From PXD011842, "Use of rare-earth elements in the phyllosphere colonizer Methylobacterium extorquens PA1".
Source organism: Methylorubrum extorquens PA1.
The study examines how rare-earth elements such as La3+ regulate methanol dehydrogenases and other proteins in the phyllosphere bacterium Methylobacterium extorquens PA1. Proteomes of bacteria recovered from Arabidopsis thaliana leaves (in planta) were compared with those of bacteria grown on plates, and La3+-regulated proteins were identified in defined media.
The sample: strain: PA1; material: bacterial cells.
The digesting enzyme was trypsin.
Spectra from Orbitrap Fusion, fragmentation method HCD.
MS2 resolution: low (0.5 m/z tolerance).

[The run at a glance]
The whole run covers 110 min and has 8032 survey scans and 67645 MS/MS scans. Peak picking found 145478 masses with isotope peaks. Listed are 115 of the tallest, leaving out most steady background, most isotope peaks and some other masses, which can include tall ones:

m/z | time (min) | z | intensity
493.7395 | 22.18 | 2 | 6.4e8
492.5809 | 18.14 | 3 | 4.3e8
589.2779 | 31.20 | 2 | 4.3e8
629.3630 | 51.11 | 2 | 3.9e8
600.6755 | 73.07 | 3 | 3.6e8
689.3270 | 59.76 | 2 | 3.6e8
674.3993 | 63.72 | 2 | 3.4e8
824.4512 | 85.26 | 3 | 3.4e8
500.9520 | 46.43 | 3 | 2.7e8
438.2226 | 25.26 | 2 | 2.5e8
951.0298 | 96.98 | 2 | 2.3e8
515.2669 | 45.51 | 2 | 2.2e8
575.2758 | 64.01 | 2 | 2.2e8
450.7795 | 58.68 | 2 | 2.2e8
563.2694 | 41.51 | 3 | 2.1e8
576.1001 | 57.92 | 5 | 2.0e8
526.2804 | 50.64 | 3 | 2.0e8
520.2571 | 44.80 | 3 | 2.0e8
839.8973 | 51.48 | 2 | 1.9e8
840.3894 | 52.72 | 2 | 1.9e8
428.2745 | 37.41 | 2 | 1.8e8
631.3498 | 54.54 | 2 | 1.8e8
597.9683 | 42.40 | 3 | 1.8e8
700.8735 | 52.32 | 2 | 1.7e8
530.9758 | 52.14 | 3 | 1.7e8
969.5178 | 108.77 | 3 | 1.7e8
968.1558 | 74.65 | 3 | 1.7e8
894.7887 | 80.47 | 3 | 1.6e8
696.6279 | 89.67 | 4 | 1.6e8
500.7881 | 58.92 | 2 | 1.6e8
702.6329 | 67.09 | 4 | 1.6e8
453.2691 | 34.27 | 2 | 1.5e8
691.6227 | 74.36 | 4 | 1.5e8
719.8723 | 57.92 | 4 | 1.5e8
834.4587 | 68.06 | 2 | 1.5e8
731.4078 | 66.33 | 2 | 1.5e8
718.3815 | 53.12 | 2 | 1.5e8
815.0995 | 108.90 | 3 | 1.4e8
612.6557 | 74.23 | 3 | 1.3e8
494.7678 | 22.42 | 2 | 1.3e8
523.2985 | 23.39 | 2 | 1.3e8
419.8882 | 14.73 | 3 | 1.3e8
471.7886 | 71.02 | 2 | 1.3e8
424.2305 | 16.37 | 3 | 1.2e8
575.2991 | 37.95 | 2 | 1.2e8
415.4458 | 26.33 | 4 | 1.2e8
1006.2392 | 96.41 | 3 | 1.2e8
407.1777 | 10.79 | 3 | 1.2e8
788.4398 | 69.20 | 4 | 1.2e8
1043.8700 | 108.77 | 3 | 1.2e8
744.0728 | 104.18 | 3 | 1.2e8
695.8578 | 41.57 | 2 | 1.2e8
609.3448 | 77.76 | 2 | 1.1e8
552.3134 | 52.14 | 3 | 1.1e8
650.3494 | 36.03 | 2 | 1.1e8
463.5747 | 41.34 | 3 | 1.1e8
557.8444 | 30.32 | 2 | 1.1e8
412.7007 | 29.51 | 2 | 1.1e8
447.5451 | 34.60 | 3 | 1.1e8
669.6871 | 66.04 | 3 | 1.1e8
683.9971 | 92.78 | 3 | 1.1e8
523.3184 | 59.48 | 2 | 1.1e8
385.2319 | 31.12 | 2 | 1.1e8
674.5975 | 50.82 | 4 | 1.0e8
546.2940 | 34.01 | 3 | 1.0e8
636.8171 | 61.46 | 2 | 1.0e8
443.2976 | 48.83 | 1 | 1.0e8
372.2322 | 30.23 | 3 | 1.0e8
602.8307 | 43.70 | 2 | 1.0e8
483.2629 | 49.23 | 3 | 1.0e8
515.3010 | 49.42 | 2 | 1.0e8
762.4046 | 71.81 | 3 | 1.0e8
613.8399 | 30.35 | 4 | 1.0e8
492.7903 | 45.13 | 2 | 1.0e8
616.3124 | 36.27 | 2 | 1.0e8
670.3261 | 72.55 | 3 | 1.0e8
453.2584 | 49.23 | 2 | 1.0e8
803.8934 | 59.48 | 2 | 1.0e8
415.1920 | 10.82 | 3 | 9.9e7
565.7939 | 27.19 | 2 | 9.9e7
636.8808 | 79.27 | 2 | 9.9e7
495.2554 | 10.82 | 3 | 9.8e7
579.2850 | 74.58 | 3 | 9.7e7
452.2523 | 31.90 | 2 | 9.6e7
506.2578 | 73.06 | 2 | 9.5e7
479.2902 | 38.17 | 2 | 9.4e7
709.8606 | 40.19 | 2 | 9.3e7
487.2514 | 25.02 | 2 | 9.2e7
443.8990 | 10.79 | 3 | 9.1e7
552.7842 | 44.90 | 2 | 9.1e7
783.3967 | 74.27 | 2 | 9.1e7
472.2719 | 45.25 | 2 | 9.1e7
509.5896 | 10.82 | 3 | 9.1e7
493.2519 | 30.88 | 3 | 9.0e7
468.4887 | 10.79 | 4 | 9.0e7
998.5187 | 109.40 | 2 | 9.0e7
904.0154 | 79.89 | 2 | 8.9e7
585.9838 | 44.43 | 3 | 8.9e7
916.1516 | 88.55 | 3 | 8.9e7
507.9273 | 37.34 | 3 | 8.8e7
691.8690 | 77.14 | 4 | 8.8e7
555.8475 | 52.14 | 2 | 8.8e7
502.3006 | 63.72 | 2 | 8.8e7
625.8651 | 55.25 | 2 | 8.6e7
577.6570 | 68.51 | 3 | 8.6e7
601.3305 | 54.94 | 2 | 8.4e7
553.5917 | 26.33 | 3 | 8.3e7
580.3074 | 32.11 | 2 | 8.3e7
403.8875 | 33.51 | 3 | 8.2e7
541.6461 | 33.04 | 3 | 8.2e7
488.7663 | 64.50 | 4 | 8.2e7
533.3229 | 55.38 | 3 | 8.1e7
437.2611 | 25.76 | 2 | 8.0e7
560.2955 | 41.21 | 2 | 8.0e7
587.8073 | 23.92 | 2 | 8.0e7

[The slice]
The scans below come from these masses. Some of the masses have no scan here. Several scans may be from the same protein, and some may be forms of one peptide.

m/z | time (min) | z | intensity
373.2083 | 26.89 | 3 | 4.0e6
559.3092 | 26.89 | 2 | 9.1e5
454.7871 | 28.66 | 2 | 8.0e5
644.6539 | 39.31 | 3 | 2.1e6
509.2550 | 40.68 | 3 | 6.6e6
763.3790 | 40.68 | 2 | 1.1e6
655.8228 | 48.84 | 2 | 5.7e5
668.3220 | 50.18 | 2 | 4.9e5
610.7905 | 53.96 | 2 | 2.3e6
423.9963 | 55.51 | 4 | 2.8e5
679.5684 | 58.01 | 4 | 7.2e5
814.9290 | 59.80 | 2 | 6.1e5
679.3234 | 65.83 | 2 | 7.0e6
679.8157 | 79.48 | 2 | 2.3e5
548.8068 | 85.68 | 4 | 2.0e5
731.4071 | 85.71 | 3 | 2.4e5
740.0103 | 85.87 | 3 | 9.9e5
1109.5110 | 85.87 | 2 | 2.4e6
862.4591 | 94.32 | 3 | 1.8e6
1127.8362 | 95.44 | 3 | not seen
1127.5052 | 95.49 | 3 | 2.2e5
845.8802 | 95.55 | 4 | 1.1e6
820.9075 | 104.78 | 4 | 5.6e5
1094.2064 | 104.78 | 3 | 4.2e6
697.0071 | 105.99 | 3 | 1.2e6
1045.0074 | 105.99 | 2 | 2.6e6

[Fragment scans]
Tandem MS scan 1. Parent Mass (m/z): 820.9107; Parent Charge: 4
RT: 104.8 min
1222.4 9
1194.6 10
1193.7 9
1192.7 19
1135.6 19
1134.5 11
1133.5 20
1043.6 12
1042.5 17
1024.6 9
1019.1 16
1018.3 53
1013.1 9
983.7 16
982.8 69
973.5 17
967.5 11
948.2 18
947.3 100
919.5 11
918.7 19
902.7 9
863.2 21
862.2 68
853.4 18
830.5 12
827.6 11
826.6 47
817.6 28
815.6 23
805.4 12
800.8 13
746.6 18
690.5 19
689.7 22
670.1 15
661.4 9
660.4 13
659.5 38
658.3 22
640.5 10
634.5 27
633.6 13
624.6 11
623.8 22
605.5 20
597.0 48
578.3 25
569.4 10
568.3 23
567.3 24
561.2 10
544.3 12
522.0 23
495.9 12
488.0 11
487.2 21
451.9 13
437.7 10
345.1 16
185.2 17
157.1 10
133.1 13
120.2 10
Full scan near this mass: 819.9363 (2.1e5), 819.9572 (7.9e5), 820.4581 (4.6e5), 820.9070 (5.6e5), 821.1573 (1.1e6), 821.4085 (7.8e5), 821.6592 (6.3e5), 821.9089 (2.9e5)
Best match: LAGSSGANPFAC(cam)IAAGIAC(cam)LWGPAHGGANEAALK (90%)
Source protein: Citrate synthase (gltA, A0A1S1NWJ6, Methylorubrum extorquens)
Peak assignments: 120.2 (F immonium) | 157.1 (a2) | 185.2 (b2) | 544.3 (b7) | 597.0 (y13(2+)) | 658.3 (b8) | 659.5 (b14(2+)) | 746.6 (y15(2+)) | 815.6 (b18(2+)) | 826.6 (y16(2+)) | 830.5 (y9) | 862.2 (y17(2+)) | 902.7 (b10) | 918.7 (y18(2+)) | 947.3 (y19(2+)) | 967.5 (y10) | 973.5 (b11) | 982.8 (y20(2+)) | 1018.3 (y21(2+)) | 1133.5 (b12) | 1134.5 (b12+i) | 1135.6 (y12) | 1192.7 (y13) | 1193.7 (y13+i)

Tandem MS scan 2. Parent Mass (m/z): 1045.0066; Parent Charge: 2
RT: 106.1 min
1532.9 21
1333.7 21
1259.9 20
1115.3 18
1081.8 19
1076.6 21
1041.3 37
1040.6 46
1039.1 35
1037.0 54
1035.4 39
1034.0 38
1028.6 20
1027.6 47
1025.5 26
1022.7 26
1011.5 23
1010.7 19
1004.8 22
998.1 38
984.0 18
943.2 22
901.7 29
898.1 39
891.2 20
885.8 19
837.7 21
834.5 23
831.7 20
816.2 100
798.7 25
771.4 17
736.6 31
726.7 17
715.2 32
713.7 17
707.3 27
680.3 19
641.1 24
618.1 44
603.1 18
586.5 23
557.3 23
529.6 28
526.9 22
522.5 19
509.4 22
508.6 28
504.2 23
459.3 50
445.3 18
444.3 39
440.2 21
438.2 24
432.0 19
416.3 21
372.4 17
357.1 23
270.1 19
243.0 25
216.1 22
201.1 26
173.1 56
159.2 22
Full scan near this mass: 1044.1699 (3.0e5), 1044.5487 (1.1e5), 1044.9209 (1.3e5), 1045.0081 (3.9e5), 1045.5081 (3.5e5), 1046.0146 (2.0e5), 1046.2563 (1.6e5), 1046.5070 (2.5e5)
Best match: TVGWIAQWAEMIEDPSQK (90%)
Source protein: Citrate synthase (gltA, A0A1S1NWJ6, Methylorubrum extorquens)
Peak assignments: 159.2 (W immonium) | 173.1 (a2) | 201.1 (b2) | 416.3 (a4) | 444.3 (b4) | 459.3 (y4) | 557.3 (b5) | 816.2 (y7) | 1037.0 (prec-NH3(2+)) | 1076.6 (y9) | 1333.7 (y11) | 1532.9 (y13)

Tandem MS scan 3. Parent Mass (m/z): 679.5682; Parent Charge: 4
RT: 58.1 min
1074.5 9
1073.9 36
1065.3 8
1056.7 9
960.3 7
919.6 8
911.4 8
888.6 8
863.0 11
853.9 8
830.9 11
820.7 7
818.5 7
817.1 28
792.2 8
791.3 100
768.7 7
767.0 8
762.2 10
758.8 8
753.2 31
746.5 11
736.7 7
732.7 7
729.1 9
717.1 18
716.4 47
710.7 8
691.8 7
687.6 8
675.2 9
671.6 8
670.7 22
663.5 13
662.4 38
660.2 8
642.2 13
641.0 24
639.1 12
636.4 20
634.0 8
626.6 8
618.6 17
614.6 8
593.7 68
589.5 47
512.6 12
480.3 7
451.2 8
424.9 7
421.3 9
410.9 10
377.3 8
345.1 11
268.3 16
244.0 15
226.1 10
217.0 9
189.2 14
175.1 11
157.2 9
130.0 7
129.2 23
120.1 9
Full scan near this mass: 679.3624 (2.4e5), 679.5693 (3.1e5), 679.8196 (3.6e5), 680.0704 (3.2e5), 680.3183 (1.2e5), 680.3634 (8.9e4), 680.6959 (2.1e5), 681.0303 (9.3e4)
Best match: GADTPQGGLSGNHGADTPFDLGDGFRR (99%)
Source protein: histidine kinase (KEC54_02095, A0AAX3WIP0, Methylorubrum extorquens)
Peak assignments: 120.1 (F immonium) | 129.2 (b2) | 157.2 (y1-H2O) | 175.1 (y1) | 226.1 (b3-H2O) | 244.0 (b3) | 268.3 (y4(2+)) | 345.1 (b4) | 410.9 (y7(2+)) | 641.0 (y11(2+)) | 675.2 (prec-H2O(4+)) | 716.4 (y21(3+)) | 758.8 (y22(3+)) | 762.2 (y14(2+)) | 768.7 (b17(2+)) | 791.3 (y23(3+)) | 820.7 (y7) | 830.9 (y15(2+)) | 960.3 (y18(2+)) | 1073.9 (y21(2+))

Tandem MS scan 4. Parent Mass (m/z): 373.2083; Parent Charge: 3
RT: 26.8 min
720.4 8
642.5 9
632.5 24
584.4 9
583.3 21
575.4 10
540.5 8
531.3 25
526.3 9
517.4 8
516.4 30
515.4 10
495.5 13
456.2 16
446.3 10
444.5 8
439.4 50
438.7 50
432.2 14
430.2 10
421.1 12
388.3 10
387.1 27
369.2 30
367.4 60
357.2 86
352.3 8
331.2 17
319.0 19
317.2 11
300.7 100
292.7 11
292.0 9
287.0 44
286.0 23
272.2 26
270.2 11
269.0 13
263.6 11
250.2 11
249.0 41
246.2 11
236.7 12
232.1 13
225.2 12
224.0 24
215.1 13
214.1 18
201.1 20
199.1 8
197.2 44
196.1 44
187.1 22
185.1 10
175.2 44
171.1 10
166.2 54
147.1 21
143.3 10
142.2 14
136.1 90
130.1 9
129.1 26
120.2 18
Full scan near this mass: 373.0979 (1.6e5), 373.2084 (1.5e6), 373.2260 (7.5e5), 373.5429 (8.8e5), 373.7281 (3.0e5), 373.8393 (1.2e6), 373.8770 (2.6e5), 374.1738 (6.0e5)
Best match: QLYIGPDRR (99%)
Source protein: Citrate synthase (gltA, A0A1S1NWJ6, Methylorubrum extorquens)
Peak assignments: 136.1 (Y immonium) | 166.2 (y2(2+)) | 175.2 (y1) | 214.1 (a2) | 272.2 (y4(2+)) | 300.7 (y5(2+)) | 331.2 (y2) | 357.2 (y6(2+)) | 367.4 (prec-H2O(3+)) | 438.7 (y7(2+)) | 446.3 (y3) | 495.5 (y8(2+)) | 575.4 (b5)

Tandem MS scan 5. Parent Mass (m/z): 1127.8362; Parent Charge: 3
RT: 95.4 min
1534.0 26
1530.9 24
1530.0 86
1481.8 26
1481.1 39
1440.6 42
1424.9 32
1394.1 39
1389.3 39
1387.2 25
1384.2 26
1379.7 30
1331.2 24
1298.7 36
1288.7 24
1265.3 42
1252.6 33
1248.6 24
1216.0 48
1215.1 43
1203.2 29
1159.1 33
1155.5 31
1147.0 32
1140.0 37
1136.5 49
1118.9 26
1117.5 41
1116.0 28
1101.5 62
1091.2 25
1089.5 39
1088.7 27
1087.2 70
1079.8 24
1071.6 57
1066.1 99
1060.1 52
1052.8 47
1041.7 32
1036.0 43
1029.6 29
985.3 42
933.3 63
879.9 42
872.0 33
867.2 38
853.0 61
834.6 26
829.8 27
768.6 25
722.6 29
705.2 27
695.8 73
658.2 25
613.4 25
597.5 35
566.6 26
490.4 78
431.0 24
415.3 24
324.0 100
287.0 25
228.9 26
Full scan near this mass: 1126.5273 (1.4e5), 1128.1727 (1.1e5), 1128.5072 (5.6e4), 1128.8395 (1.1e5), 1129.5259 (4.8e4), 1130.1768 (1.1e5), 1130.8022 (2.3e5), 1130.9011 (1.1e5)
Best match: not identified

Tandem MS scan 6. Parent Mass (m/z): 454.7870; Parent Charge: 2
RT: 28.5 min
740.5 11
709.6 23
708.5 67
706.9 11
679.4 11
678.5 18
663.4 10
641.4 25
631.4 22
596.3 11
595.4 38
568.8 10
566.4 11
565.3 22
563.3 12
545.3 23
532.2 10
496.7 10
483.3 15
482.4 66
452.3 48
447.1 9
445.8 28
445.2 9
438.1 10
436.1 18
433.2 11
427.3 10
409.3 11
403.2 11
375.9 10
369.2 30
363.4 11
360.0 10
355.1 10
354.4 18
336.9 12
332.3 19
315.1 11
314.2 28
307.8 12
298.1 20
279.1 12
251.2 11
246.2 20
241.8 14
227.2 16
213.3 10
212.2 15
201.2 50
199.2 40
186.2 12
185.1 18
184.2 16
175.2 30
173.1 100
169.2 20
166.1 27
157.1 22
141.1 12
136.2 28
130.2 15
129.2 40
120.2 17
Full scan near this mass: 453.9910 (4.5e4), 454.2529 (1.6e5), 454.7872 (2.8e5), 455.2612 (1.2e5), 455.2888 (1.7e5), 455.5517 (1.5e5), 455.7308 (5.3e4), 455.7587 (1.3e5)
Best match: TVLLLHGR (99%)
Source protein: Putative alpha/beta hydrolase (TK0001_2612, A0A2N9APC6, Methylorubrum extorquens)
Peak assignments: 173.1 (a2) | 175.2 (y1) | 201.2 (b2) | 314.2 (b3) | 369.2 (y3) | 409.3 (b4-H2O) | 427.3 (b4) | 445.8 (prec-H2O(2+)) | 482.4 (y4) | 483.3 (y4+i) | 595.4 (y5) | 596.3 (y5+i) | 708.5 (y6) | 709.6 (y6+i)

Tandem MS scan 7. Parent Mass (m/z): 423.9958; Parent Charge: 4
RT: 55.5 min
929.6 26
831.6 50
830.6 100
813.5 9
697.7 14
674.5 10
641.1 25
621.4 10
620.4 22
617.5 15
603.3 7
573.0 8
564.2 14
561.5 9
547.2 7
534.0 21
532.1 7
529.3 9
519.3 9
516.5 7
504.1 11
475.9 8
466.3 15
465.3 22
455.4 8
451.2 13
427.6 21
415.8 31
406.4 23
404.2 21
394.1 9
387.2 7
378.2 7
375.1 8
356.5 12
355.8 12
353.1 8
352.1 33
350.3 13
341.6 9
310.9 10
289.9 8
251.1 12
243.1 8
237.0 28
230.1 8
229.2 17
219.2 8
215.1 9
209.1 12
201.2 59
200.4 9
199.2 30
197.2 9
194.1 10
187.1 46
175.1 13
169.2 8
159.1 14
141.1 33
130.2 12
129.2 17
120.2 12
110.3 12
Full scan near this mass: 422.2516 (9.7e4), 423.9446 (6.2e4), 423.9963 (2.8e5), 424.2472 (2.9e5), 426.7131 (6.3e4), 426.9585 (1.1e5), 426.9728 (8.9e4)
Best match: ADIITLHVPLTDKTR (99%)
Source protein: D-3-phosphoglycerate dehydrogenase (TK0001_5675, A0A2N9AY29, Methylorubrum extorquens)
Peak assignments: 159.1 (a2) | 175.1 (y1) | 187.1 (b2) | 310.9 (y5(2+) or y8(3+)) | 387.2 (y3-NH3) | 404.2 (y3) | 415.8 (y7(2+)) | 465.3 (y8(2+) or y12(3+)) | 519.3 (y4) | 534.0 (y9(2+)) | 603.3 (y5-NH3) | 620.4 (y5) | 621.4 (y5+i) | 641.1 (y11(2+)) | 697.7 (y12(2+)) | 813.5 (y7-NH3) | 830.6 (y7) | 831.6 (y7+i) | 929.6 (y8)

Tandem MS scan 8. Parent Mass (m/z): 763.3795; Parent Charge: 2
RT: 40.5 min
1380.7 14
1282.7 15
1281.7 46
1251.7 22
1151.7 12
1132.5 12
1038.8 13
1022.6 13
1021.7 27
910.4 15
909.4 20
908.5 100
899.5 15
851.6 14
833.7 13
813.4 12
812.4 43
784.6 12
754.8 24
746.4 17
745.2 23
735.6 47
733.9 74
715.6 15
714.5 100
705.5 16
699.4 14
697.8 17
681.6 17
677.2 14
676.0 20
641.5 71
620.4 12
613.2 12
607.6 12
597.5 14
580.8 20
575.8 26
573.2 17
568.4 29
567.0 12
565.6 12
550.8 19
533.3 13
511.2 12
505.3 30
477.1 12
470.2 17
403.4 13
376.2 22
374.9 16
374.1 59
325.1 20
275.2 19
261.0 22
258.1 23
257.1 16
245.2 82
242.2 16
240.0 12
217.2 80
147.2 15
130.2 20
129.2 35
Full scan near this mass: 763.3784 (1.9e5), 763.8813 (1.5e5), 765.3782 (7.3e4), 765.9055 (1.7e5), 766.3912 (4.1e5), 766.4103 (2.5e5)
Best match: MLMEIGHPENVQK (99%)
Source protein: Citrate synthase (gltA, A0A1S1NWJ6, Methylorubrum extorquens)
Peak assignments: 129.2 (y1-H2O) | 147.2 (y1) | 217.2 (a2) | 245.2 (b2) | 258.1 (y2-NH3) | 275.2 (y2) | 374.1 (y3) | 374.9 (y3+i) | 376.2 (b3) | 477.1 (a4) | 505.3 (b4) | 575.8 (y10(2+)) | 641.5 (y11(2+)) | 714.5 (y6) | 715.6 (y6+i) | 812.4 (b7) | 813.4 (b7+i) | 851.6 (y7) | 908.5 (y8) | 1021.7 (y9) | 1022.6 (y9+i) | 1132.5 (y10-H2O) | 1251.7 (b11) | 1281.7 (y11) | 1282.7 (y11+i)

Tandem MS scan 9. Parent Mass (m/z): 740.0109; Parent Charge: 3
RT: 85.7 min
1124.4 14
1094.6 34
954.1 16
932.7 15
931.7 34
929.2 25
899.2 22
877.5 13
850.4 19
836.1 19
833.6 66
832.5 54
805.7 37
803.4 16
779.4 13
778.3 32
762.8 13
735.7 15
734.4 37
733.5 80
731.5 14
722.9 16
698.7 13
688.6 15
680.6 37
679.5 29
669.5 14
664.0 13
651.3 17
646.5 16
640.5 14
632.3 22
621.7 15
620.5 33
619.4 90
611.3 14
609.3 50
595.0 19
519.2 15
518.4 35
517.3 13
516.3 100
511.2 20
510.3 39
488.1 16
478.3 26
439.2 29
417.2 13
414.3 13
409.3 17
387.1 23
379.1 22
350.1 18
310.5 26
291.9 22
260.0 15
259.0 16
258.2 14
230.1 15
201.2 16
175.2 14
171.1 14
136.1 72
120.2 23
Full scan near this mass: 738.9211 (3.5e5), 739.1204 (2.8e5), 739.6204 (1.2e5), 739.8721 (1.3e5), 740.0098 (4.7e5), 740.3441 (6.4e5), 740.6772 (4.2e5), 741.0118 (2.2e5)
Best match: MC(cam)FAVPC(cam)EEYVVNPIYAR (99%)
Source protein: Citrate synthase (gltA, A0A1S1NWJ6, Methylorubrum extorquens)
Peak assignments: 120.2 (F immonium) | 136.1 (Y immonium) | 175.2 (y1) | 310.5 (y5(2+)) | 409.3 (y3) | 439.2 (b3) | 510.3 (b4) | 609.3 (b5) | 619.4 (y5) | 620.5 (y5+i) | 733.5 (y6) | 734.4 (y6+i) | 805.7 (y13(2+)) | 832.5 (y7) | 931.7 (y8) | 932.7 (y8+i) | 1094.6 (y9) | 1124.4 (b9)

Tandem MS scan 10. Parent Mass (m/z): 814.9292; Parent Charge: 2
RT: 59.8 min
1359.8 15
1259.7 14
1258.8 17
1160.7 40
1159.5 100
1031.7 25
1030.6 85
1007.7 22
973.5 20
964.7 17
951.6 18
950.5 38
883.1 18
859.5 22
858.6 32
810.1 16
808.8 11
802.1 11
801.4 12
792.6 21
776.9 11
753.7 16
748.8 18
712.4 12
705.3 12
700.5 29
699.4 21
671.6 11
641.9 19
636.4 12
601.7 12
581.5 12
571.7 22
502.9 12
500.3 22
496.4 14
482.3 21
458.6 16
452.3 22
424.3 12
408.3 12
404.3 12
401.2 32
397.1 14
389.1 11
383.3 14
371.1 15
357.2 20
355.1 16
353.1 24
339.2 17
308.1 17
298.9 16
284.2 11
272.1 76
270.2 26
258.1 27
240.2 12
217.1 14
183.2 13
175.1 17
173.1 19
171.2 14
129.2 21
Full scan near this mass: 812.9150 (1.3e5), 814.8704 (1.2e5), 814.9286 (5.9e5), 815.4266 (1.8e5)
Best match: IGVTVEGDGTSLVEPR (99%)
Source protein: histidine kinase (KEC54_02095, A0AAX3WIP0, Methylorubrum extorquens)
Peak assignments: 171.2 (b2) | 175.1 (y1) | 270.2 (b3) | 272.1 (y2) | 371.1 (b4) | 383.3 (y3-H2O) | 401.2 (y3) | 452.3 (b5-H2O) | 482.3 (y4-H2O) | 500.3 (y4) | 700.5 (y6) | 801.4 (y7) | 858.6 (y8) | 859.5 (y8+i) | 973.5 (y9) | 1030.6 (y10) | 1031.7 (y10+i) | 1159.5 (y11) | 1160.7 (y11+i) | 1258.8 (y12) | 1259.7 (y12+i) | 1359.8 (y13)

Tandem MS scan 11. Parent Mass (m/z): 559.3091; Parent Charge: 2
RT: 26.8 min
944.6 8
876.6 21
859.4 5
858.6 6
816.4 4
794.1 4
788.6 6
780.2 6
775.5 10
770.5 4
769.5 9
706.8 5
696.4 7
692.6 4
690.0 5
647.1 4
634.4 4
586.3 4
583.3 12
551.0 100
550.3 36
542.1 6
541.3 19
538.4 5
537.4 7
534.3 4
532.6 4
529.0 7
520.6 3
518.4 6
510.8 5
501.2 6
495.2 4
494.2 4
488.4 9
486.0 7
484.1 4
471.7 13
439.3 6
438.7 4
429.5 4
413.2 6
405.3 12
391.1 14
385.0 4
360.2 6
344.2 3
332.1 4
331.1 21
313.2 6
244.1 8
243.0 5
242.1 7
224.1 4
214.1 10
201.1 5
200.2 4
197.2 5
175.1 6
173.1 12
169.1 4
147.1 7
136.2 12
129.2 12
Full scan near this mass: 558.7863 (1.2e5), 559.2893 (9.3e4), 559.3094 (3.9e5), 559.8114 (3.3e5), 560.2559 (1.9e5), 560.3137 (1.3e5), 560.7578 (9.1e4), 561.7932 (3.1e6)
Best match: QLYIGPDRR (98%)
Source protein: Citrate synthase (gltA, A0A1S1NWJ6, Methylorubrum extorquens)
Peak assignments: 136.2 (Y immonium) | 175.1 (y1) | 214.1 (a2) | 224.1 (b2-H2O) | 242.1 (b2) | 313.2 (y2-H2O) | 331.1 (y2) | 405.3 (b3) | 518.4 (b4) | 550.3 (prec-H2O(2+)) | 583.3 (y5-NH3) | 696.4 (y6-NH3) | 769.5 (b7-H2O) | 876.6 (y7)

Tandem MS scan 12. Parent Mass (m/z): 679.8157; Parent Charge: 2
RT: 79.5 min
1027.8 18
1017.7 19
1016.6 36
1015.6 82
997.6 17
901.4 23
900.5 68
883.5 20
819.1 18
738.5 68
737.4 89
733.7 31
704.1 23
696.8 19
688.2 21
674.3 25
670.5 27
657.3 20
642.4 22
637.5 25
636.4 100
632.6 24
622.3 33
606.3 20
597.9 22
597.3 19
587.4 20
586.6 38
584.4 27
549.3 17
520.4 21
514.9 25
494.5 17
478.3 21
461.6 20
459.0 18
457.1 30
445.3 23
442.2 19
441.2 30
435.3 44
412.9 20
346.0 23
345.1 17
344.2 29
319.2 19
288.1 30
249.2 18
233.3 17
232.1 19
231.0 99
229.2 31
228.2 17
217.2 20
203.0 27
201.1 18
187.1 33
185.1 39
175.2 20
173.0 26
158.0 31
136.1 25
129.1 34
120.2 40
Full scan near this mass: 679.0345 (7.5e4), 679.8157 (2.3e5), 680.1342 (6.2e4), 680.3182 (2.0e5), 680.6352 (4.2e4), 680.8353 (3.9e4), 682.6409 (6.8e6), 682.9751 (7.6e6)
Best match: N(deam)DLDYTSNFLR (98%)
Source protein: Citrate synthase (gltA, A0A1S1NWJ6, Methylorubrum extorquens)
Peak assignments: 120.2 (F immonium) | 136.1 (Y immonium) | 175.2 (y1) | 231.0 (b2) | 288.1 (y2) | 344.2 (b3) | 435.3 (y3) | 441.2 (b4-H2O) | 549.3 (y4) | 622.3 (b5) | 636.4 (y5) | 637.5 (y5+i) | 737.4 (y6) | 900.5 (y7) | 901.4 (y7+i) | 1015.6 (y8) | 1016.6 (y8+i)

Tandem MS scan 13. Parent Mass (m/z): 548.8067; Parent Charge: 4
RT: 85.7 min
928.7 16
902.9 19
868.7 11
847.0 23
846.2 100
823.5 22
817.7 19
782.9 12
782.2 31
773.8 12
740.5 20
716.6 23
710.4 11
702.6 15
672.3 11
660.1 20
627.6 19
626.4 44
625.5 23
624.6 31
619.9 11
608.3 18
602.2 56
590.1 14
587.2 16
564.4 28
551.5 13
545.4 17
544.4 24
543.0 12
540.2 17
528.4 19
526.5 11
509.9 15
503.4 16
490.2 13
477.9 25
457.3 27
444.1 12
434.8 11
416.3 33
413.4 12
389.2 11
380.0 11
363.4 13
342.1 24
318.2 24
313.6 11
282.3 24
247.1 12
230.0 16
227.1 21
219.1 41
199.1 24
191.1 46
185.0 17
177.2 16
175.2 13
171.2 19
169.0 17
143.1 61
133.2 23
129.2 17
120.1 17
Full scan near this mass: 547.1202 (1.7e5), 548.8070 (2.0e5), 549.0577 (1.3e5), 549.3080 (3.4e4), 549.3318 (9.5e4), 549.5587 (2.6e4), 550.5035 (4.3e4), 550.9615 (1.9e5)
Best match: SMVALGAMLAHEIKNPLAGIR (99%)
Source protein: histidine kinase (KEC54_15790, A0AAX3W9I7, Methylorubrum extorquens)
Peak assignments: 175.2 (y1) | 191.1 (a2) | 219.1 (b2) | 318.2 (b3) | 389.2 (b4) | 416.3 (y4) | 544.4 (prec-H2O(4+)) | 602.2 (y17(3+)) | 624.6 (y11(2+)) | 626.4 (y6) | 627.6 (y6+i) | 660.1 (y12(2+)) | 716.6 (y13(2+)) | 740.5 (y7) | 782.2 (y14(2+)) | 817.7 (y15(2+)) | 846.2 (y16(2+))

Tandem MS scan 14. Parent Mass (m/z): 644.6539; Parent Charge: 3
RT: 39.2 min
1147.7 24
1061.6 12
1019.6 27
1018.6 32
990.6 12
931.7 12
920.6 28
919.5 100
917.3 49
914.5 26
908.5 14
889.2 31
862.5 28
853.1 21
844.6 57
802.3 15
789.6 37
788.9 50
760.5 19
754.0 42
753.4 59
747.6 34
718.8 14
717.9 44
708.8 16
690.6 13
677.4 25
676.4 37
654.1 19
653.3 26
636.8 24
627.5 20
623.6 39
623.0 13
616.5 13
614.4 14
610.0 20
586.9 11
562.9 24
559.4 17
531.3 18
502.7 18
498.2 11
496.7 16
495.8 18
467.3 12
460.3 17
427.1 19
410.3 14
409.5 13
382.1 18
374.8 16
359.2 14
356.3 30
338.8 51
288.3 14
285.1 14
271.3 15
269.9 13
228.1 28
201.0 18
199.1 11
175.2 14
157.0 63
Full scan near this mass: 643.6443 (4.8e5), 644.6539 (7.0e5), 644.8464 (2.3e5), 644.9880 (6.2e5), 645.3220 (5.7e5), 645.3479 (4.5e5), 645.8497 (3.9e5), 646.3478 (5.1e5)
Best match: not identified

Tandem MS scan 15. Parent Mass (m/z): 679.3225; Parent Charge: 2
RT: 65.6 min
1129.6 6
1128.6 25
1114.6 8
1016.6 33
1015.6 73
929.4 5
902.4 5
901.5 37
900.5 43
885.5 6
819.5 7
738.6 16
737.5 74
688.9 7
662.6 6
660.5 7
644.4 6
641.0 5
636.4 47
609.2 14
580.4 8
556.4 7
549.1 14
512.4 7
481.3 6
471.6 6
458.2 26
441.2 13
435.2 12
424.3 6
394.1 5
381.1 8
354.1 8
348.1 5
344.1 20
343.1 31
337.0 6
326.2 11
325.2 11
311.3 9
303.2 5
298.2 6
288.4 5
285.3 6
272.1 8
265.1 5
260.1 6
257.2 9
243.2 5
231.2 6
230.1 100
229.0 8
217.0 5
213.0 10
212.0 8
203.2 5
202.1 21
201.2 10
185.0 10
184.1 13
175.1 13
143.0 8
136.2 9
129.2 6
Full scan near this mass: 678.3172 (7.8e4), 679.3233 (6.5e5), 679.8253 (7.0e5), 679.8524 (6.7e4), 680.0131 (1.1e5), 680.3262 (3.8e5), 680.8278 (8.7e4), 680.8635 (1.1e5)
Against scan 12, this peptide measures about 0.99 Da lighter. Shared peaks include scan 12's y1, y2, y3, y5, y6, y7 and y8.
Best match: NDLDYTSNFLR (99%)
Source protein: Citrate synthase (gltA, A0A1S1NWJ6, Methylorubrum extorquens)
Peak assignments: 136.2 (Y immonium) | 175.1 (y1) | 202.1 (a2) | 212.0 (b2-H2O) | 213.0 (b2-NH3) | 230.1 (b2) | 288.4 (y2) | 325.2 (b3-H2O) | 343.1 (b3) | 435.2 (y3) | 441.2 (b4-NH3) | 458.2 (b4) | 636.4 (y5) | 737.5 (y6) | 738.6 (y6+i) | 900.5 (y7) | 1015.6 (y8) | 1016.6 (y8+i) | 1128.6 (y9) | 1129.6 (y9+i)

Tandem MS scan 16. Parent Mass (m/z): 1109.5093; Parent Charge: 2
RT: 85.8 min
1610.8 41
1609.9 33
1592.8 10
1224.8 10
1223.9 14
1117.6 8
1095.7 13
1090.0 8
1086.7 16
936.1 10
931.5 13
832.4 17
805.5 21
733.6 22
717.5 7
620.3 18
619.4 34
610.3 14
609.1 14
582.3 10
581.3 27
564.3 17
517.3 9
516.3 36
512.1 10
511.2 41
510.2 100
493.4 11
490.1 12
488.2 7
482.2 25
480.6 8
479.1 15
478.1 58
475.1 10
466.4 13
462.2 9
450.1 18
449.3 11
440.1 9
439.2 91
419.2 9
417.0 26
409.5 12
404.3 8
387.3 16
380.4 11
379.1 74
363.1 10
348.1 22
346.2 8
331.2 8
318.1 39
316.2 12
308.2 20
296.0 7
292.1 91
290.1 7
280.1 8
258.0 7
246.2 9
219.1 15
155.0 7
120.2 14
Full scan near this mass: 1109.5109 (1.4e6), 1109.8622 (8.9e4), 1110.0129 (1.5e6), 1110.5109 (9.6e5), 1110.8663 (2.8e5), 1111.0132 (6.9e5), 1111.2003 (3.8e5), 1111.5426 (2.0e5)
The same neutral mass as scan 9, at another charge and at about the same time. Recurring here: scan 9's b3, b4, y5, y6, y7, y8 and y13(2+).
Best match: MC(cam)FAVPC(cam)EEYVVNPIYAR (99%)
Source protein: Citrate synthase (gltA, A0A1S1NWJ6, Methylorubrum extorquens)
Peak assignments: 120.2 (F immonium) | 246.2 (y2) | 292.1 (b2) | 439.2 (b3) | 440.1 (b3+i) | 482.2 (a4) | 510.2 (b4) | 511.2 (b4+i) | 581.3 (a5) | 619.4 (y5) | 620.3 (y5+i) | 733.6 (y6) | 805.5 (y13(2+)) | 832.4 (y7) | 931.5 (y8) | 1592.8 (y13-NH3) | 1609.9 (y13)

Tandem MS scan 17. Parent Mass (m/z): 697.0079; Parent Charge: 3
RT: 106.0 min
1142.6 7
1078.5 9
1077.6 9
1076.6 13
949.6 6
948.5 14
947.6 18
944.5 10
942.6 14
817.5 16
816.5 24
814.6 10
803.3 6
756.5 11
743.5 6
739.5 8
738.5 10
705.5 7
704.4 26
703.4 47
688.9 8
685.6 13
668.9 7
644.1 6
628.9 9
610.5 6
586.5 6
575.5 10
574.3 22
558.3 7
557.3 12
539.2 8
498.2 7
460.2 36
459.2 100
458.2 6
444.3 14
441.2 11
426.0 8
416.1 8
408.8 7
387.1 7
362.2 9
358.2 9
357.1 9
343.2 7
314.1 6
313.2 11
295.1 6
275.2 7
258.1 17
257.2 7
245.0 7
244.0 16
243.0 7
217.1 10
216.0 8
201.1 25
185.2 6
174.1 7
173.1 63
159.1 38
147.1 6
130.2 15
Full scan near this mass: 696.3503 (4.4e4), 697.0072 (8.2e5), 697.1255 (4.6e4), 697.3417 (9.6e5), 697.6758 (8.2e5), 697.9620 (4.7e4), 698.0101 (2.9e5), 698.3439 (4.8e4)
Same neutral mass as scan 2, at another charge and at about the same time. Shared peaks include scan 2's b2, b4, b5, y4, y7 and y9.
Best match: TVGWIAQWAEMIEDPSQK (99%)
Source protein: Citrate synthase (gltA, A0A1S1NWJ6, Methylorubrum extorquens)
Peak assignments: 147.1 (y1) | 159.1 (W immonium) | 173.1 (a2) | 201.1 (b2) | 257.2 (y2-H2O) | 258.1 (b3) | 275.2 (y2) | 362.2 (y3) | 408.8 (y7(2+)) | 441.2 (y4-H2O) | 444.3 (b4) | 459.2 (y4) | 460.2 (y4+i) | 498.2 (b9-H2O(2+)) | 539.2 (y9(2+) or b5-H2O) | 557.3 (b5) | 574.3 (y5) | 575.5 (y5+i) | 703.4 (y6) | 704.4 (y6+i) | 738.5 (b7-H2O) | 756.5 (b7) | 814.6 (y14-H2O(2+)) | 816.5 (y7) | 817.5 (y7+i) | 942.6 (b8) | 947.6 (y8) | 1076.6 (y9) | 1077.6 (y9+i) | 1142.6 (b10)

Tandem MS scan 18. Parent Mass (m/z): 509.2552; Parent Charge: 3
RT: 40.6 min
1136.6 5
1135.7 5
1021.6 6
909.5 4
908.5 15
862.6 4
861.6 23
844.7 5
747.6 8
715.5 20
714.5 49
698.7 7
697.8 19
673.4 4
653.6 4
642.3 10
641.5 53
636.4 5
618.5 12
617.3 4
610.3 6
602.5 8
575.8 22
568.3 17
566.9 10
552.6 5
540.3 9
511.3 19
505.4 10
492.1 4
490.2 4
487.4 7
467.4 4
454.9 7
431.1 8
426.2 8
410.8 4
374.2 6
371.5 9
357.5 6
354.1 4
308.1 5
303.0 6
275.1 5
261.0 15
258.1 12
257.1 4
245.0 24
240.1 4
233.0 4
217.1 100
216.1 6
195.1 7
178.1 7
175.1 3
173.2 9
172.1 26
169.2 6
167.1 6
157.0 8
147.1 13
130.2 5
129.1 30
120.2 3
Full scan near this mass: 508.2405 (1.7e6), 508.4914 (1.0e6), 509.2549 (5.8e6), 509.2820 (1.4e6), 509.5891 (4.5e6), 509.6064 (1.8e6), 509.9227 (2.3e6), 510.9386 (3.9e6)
Same neutral mass as scan 8, at another charge and at about the same time. Recurring here: scan 8's y1, y2, y3, y6, y8, y9, y10(2+) and y11(2+).
Best match: MLMEIGHPENVQK (99%)
Source protein: Citrate synthase (gltA, A0A1S1NWJ6, Methylorubrum extorquens)
Peak assignments: 129.1 (y1-H2O) | 147.1 (y1) | 217.1 (a2) | 245.0 (b2 or y4(2+)) | 257.1 (y2-H2O) | 258.1 (y2-NH3) | 275.1 (y2) | 374.2 (y3) | 426.2 (y7(2+)) | 454.9 (y8(2+)) | 505.4 (b4) | 566.9 (y10-H2O(2+)) | 575.8 (y10(2+)) | 618.5 (b5) | 641.5 (y11(2+)) | 697.8 (y12(2+)) | 714.5 (y6) | 715.5 (y6+i) | 908.5 (y8) | 1021.6 (y9)

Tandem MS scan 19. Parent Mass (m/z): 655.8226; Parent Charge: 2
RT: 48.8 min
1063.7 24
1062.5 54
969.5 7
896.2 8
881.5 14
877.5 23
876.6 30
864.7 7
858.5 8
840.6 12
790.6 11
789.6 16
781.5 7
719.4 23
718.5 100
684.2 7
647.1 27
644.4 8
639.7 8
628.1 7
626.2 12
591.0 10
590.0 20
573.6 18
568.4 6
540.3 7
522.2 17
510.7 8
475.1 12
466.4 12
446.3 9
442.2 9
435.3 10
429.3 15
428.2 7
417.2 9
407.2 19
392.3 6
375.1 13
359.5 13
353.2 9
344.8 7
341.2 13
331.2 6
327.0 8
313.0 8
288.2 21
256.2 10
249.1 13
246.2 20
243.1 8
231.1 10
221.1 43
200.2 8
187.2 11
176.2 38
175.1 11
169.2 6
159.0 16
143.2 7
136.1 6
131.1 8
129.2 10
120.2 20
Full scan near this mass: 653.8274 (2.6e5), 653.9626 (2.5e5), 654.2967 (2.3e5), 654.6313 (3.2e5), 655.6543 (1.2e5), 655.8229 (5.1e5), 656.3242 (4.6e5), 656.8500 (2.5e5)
Best match: FTGESAPVFEAR (99%)
Source protein: Putative acetyltransferase, putative N-acetylase of ribosomal proteins (TK0001_0922, A0A2N9AJK3, Methylorubrum extorquens)
Peak assignments: 175.1 (y1) | 221.1 (a2) | 231.1 (b2-H2O) | 246.2 (y2) | 249.1 (b2) | 288.2 (b3-H2O) | 375.1 (y3) | 407.2 (a4) | 417.2 (b4-H2O) | 435.3 (b4) | 522.2 (b5 or y4) | 647.1 (prec-H2O(2+)) | 718.5 (y6) | 719.4 (y6+i) | 789.6 (y7 or b8) | 858.5 (y8-H2O) | 876.6 (y8) | 1062.5 (y10) | 1063.7 (y10+i)

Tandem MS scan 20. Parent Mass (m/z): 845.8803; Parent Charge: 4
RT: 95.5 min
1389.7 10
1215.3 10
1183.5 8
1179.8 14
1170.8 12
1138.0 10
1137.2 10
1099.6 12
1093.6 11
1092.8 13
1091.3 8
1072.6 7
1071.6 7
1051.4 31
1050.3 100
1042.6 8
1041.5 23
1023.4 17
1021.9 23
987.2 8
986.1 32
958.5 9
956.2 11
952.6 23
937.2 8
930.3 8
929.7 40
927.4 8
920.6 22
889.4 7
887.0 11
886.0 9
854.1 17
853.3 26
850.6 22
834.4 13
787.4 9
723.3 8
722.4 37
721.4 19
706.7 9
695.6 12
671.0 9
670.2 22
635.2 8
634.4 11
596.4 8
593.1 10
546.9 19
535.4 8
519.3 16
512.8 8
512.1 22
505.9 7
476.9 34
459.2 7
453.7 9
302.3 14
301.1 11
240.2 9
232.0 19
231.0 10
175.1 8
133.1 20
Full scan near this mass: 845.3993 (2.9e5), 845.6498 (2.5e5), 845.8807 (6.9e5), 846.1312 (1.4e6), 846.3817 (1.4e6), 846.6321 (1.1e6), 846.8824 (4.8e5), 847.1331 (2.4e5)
Best match: DAHPMAVMVAC(cam)VGALSAFYHDSTDISDESQR (99%)
Source protein: Citrate synthase (gltA, A0A1S1NWJ6, Methylorubrum extorquens)
Peak assignments: 175.1 (y1) | 476.9 (b9(2+)) | 519.3 (y4) | 634.4 (y5) | 695.6 (y12(2+)) | 721.4 (y6) | 722.4 (b7) | 723.3 (b7+i) | 834.4 (y7) | 850.6 (y14(2+)) | 853.3 (b8) | 854.1 (b8+i) | 886.0 (y15(2+)) | 929.7 (y16(2+)) | 952.6 (b9) | 986.1 (y17(2+)) | 1021.9 (y18(2+)) | 1023.4 (b10) | 1050.3 (y19(2+) or y9) | 1099.6 (y20(2+)) | 1170.8 (y21-H2O(2+)) | 1179.8 (y21(2+)) | 1183.5 (b11) | 1215.3 (y22(2+)) | 1389.7 (y12)

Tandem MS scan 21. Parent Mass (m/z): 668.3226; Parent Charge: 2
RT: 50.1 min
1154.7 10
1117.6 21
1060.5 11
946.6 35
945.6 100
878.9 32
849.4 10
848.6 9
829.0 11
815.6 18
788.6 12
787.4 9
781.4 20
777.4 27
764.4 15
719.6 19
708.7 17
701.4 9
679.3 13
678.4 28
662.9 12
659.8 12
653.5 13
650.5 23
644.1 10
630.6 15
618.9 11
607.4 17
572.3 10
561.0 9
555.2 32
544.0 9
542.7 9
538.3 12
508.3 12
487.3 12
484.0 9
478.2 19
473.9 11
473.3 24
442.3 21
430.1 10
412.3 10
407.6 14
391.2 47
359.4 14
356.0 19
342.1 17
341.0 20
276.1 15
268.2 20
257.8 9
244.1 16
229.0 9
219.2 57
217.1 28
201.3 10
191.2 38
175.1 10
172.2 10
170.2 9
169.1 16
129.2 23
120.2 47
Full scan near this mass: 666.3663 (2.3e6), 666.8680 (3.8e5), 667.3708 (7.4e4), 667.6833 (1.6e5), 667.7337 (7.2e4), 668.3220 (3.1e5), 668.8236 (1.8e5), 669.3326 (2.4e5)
Best match: FAGDPAVAEMTAR (99%)
Source protein: Putative acetyltransferase, putative N-acetylase of ribosomal proteins (TK0001_0922, A0A2N9AJK3, Methylorubrum extorquens)
Peak assignments: 175.1 (y1) | 191.2 (a2) | 219.2 (b2) | 276.1 (b3) | 391.2 (b4) | 473.3 (y9(2+)) | 478.2 (y4) | 607.4 (y5) | 678.4 (y6) | 679.3 (y6+i) | 701.4 (a8) | 777.4 (y7) | 848.6 (y8) | 945.6 (y9) | 946.6 (y9+i) | 1060.5 (y10) | 1117.6 (y11)

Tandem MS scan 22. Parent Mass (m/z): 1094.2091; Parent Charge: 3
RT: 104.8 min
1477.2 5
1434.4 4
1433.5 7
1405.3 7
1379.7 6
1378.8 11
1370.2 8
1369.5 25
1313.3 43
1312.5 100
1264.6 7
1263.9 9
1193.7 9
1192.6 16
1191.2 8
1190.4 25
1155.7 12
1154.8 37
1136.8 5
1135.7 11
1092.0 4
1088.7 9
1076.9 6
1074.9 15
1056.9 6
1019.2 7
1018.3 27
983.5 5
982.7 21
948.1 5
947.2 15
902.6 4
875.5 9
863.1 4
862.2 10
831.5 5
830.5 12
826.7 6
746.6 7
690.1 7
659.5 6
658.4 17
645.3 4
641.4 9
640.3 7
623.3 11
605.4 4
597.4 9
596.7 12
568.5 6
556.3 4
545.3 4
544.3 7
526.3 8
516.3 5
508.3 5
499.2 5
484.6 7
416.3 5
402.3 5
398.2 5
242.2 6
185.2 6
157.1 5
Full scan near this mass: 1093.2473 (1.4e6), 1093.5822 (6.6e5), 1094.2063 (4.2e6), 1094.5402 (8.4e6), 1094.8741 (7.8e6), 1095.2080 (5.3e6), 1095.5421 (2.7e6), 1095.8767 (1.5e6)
Same neutral mass as scan 1, in a different charge state and at about the same time. Shared peaks include that scan's y9, y12, y13, y15(2+), y17(2+), y19(2+), y20(2+) and y21(2+).
Best match: LAGSSGANPFAC(cam)IAAGIAC(cam)LWGPAHGGANEAALK (99%)
Source protein: Citrate synthase (gltA, A0A1S1NWJ6, Methylorubrum extorquens)
Peak assignments: 185.2 (b2) | 398.2 (b5-H2O) | 402.3 (y4) | 416.3 (b5) | 516.3 (a7) | 526.3 (b7-H2O) | 544.3 (b7) | 568.5 (y12(2+)) | 640.3 (b8-H2O) | 641.4 (b8-NH3) | 645.3 (y6) | 658.4 (b8) | 659.5 (b8+i) | 690.1 (y14(2+)) | 746.6 (y15(2+)) | 830.5 (y9) | 831.5 (y9+i) | 862.2 (y17(2+)) | 875.5 (y26(3+)) | 902.6 (b10) | 947.2 (y19(2+)) | 982.7 (y20(2+)) | 1018.3 (y21(2+)) | 1074.9 (y22(2+)) | 1135.7 (y12) | 1136.8 (y12+i) | 1154.8 (y23(2+)) | 1190.4 (y24(2+)) | 1192.6 (y13) | 1193.7 (y13+i) | 1263.9 (y25(2+)) | 1312.5 (y26(2+)) | 1369.5 (y27(2+)) | 1378.8 (y14) | 1379.7 (y14+i) | 1433.5 (y29(2+))

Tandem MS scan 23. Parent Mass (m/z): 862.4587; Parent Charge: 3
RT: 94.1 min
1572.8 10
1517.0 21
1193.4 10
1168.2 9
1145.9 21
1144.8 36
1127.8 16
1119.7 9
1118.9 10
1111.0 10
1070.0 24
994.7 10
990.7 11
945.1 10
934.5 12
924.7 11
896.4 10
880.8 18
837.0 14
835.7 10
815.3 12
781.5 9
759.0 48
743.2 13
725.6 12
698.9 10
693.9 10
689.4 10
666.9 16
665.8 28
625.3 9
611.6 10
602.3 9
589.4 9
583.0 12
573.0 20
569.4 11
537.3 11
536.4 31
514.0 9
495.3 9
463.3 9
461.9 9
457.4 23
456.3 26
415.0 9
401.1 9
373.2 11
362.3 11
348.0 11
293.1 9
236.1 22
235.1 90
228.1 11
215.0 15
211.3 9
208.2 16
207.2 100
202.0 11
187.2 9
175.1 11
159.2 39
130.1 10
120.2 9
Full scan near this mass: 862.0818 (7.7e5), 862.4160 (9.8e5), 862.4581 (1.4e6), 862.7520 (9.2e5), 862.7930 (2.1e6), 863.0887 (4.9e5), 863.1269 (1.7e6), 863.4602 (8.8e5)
Best match: SFVNSYQMIWGQPIVHEIPLVK (99%)
Source protein: Putative alpha/beta hydrolase (TK0001_2612, A0A2N9APC6, Methylorubrum extorquens)
Peak assignments: 120.2 (F immonium) | 130.1 (y1-NH3) | 159.2 (W immonium) | 207.2 (a2) | 228.1 (y2-H2O) | 235.1 (b2) | 456.3 (y4) | 569.4 (y5) | 573.0 (y10(2+)) | 665.8 (y12(2+)) | 815.3 (y14(2+)) | 835.7 (y7) | 880.8 (y15(2+)) | 934.5 (y8) | 1070.0 (y18(2+)) | 1144.8 (y10) | 1145.9 (y10+i)

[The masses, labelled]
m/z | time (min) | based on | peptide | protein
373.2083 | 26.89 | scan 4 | QLYIGPDRR | gltA
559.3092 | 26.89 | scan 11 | QLYIGPDRR | gltA
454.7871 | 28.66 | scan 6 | TVLLLHGR | Putative alpha/beta hydrolase (A0A2N9APC6)
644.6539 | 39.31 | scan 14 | unlabelled | -
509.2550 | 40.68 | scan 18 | MLMEIGHPENVQK | gltA
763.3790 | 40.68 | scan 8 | MLMEIGHPENVQK | gltA
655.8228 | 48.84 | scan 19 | FTGESAPVFEAR | Putative acetyltransferase, putative N-acetylase of ribosomal proteins (A0A2N9AJK3)
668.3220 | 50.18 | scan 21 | FAGDPAVAEMTAR | Putative acetyltransferase, putative N-acetylase of ribosomal proteins (A0A2N9AJK3)
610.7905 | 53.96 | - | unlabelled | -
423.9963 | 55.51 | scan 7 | ADIITLHVPLTDKTR | D-3-phosphoglycerate dehydrogenase (A0A2N9AY29)
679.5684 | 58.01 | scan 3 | GADTPQGGLSGNHGADTPFDLGDGFRR | histidine kinase (A0AAX3WIP0)
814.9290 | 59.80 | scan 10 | IGVTVEGDGTSLVEPR | histidine kinase (A0AAX3WIP0)
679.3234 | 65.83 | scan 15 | NDLDYTSNFLR | gltA
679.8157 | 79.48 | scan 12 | N(deam)DLDYTSNFLR | gltA
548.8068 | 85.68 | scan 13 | SMVALGAMLAHEIKNPLAGIR | histidine kinase (A0AAX3W9I7)
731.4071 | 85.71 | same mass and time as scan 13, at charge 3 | SMVALGAMLAHEIKNPLAGIR | histidine kinase (A0AAX3W9I7)
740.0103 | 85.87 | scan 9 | MC(cam)FAVPC(cam)EEYVVNPIYAR | gltA
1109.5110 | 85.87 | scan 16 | MC(cam)FAVPC(cam)EEYVVNPIYAR | gltA
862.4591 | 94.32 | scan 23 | SFVNSYQMIWGQPIVHEIPLVK | Putative alpha/beta hydrolase (A0A2N9APC6)
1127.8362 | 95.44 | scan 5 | unlabelled | -
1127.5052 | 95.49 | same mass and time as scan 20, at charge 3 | DAHPMAVMVAC(cam)VGALSAFYHDSTDISDESQR | gltA
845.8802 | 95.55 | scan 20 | DAHPMAVMVAC(cam)VGALSAFYHDSTDISDESQR | gltA
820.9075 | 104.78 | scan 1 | LAGSSGANPFAC(cam)IAAGIAC(cam)LWGPAHGGANEAALK | gltA
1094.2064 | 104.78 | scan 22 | LAGSSGANPFAC(cam)IAAGIAC(cam)LWGPAHGGANEAALK | gltA
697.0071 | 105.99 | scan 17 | TVGWIAQWAEMIEDPSQK | gltA
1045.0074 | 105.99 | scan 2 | TVGWIAQWAEMIEDPSQK | gltA

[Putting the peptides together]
- Scans 1, 2, 4, 8, 9, 11, 12, 15, 16, 17, 18, 20 and 22: 7 peptides of Citrate synthase (gltA, A0A1S1NWJ6, Methylorubrum extorquens). These scans cover residues 128-158, 190-218, 241-287, 389-406 and 412-420 of its 429 residues.
- Scans 3 and 10: 2 peptides of histidine kinase (KEC54_02095, A0AAX3WIP0, Methylorubrum extorquens). These scans cover residues 2-28 and 236-251 of its 359 residues.
- Scans 6 and 23: 2 peptides of Putative alpha/beta hydrolase (TK0001_2612, A0A2N9APC6, Methylorubrum extorquens). These scans cover residues 75-82 and 242-263 of its 339 residues.
- Scans 19 and 21: 2 peptides of Putative acetyltransferase, putative N-acetylase of ribosomal proteins (TK0001_0922, A0A2N9AJK3, Methylorubrum extorquens). These scans cover residues 34-46 and 159-170 of its 199 residues.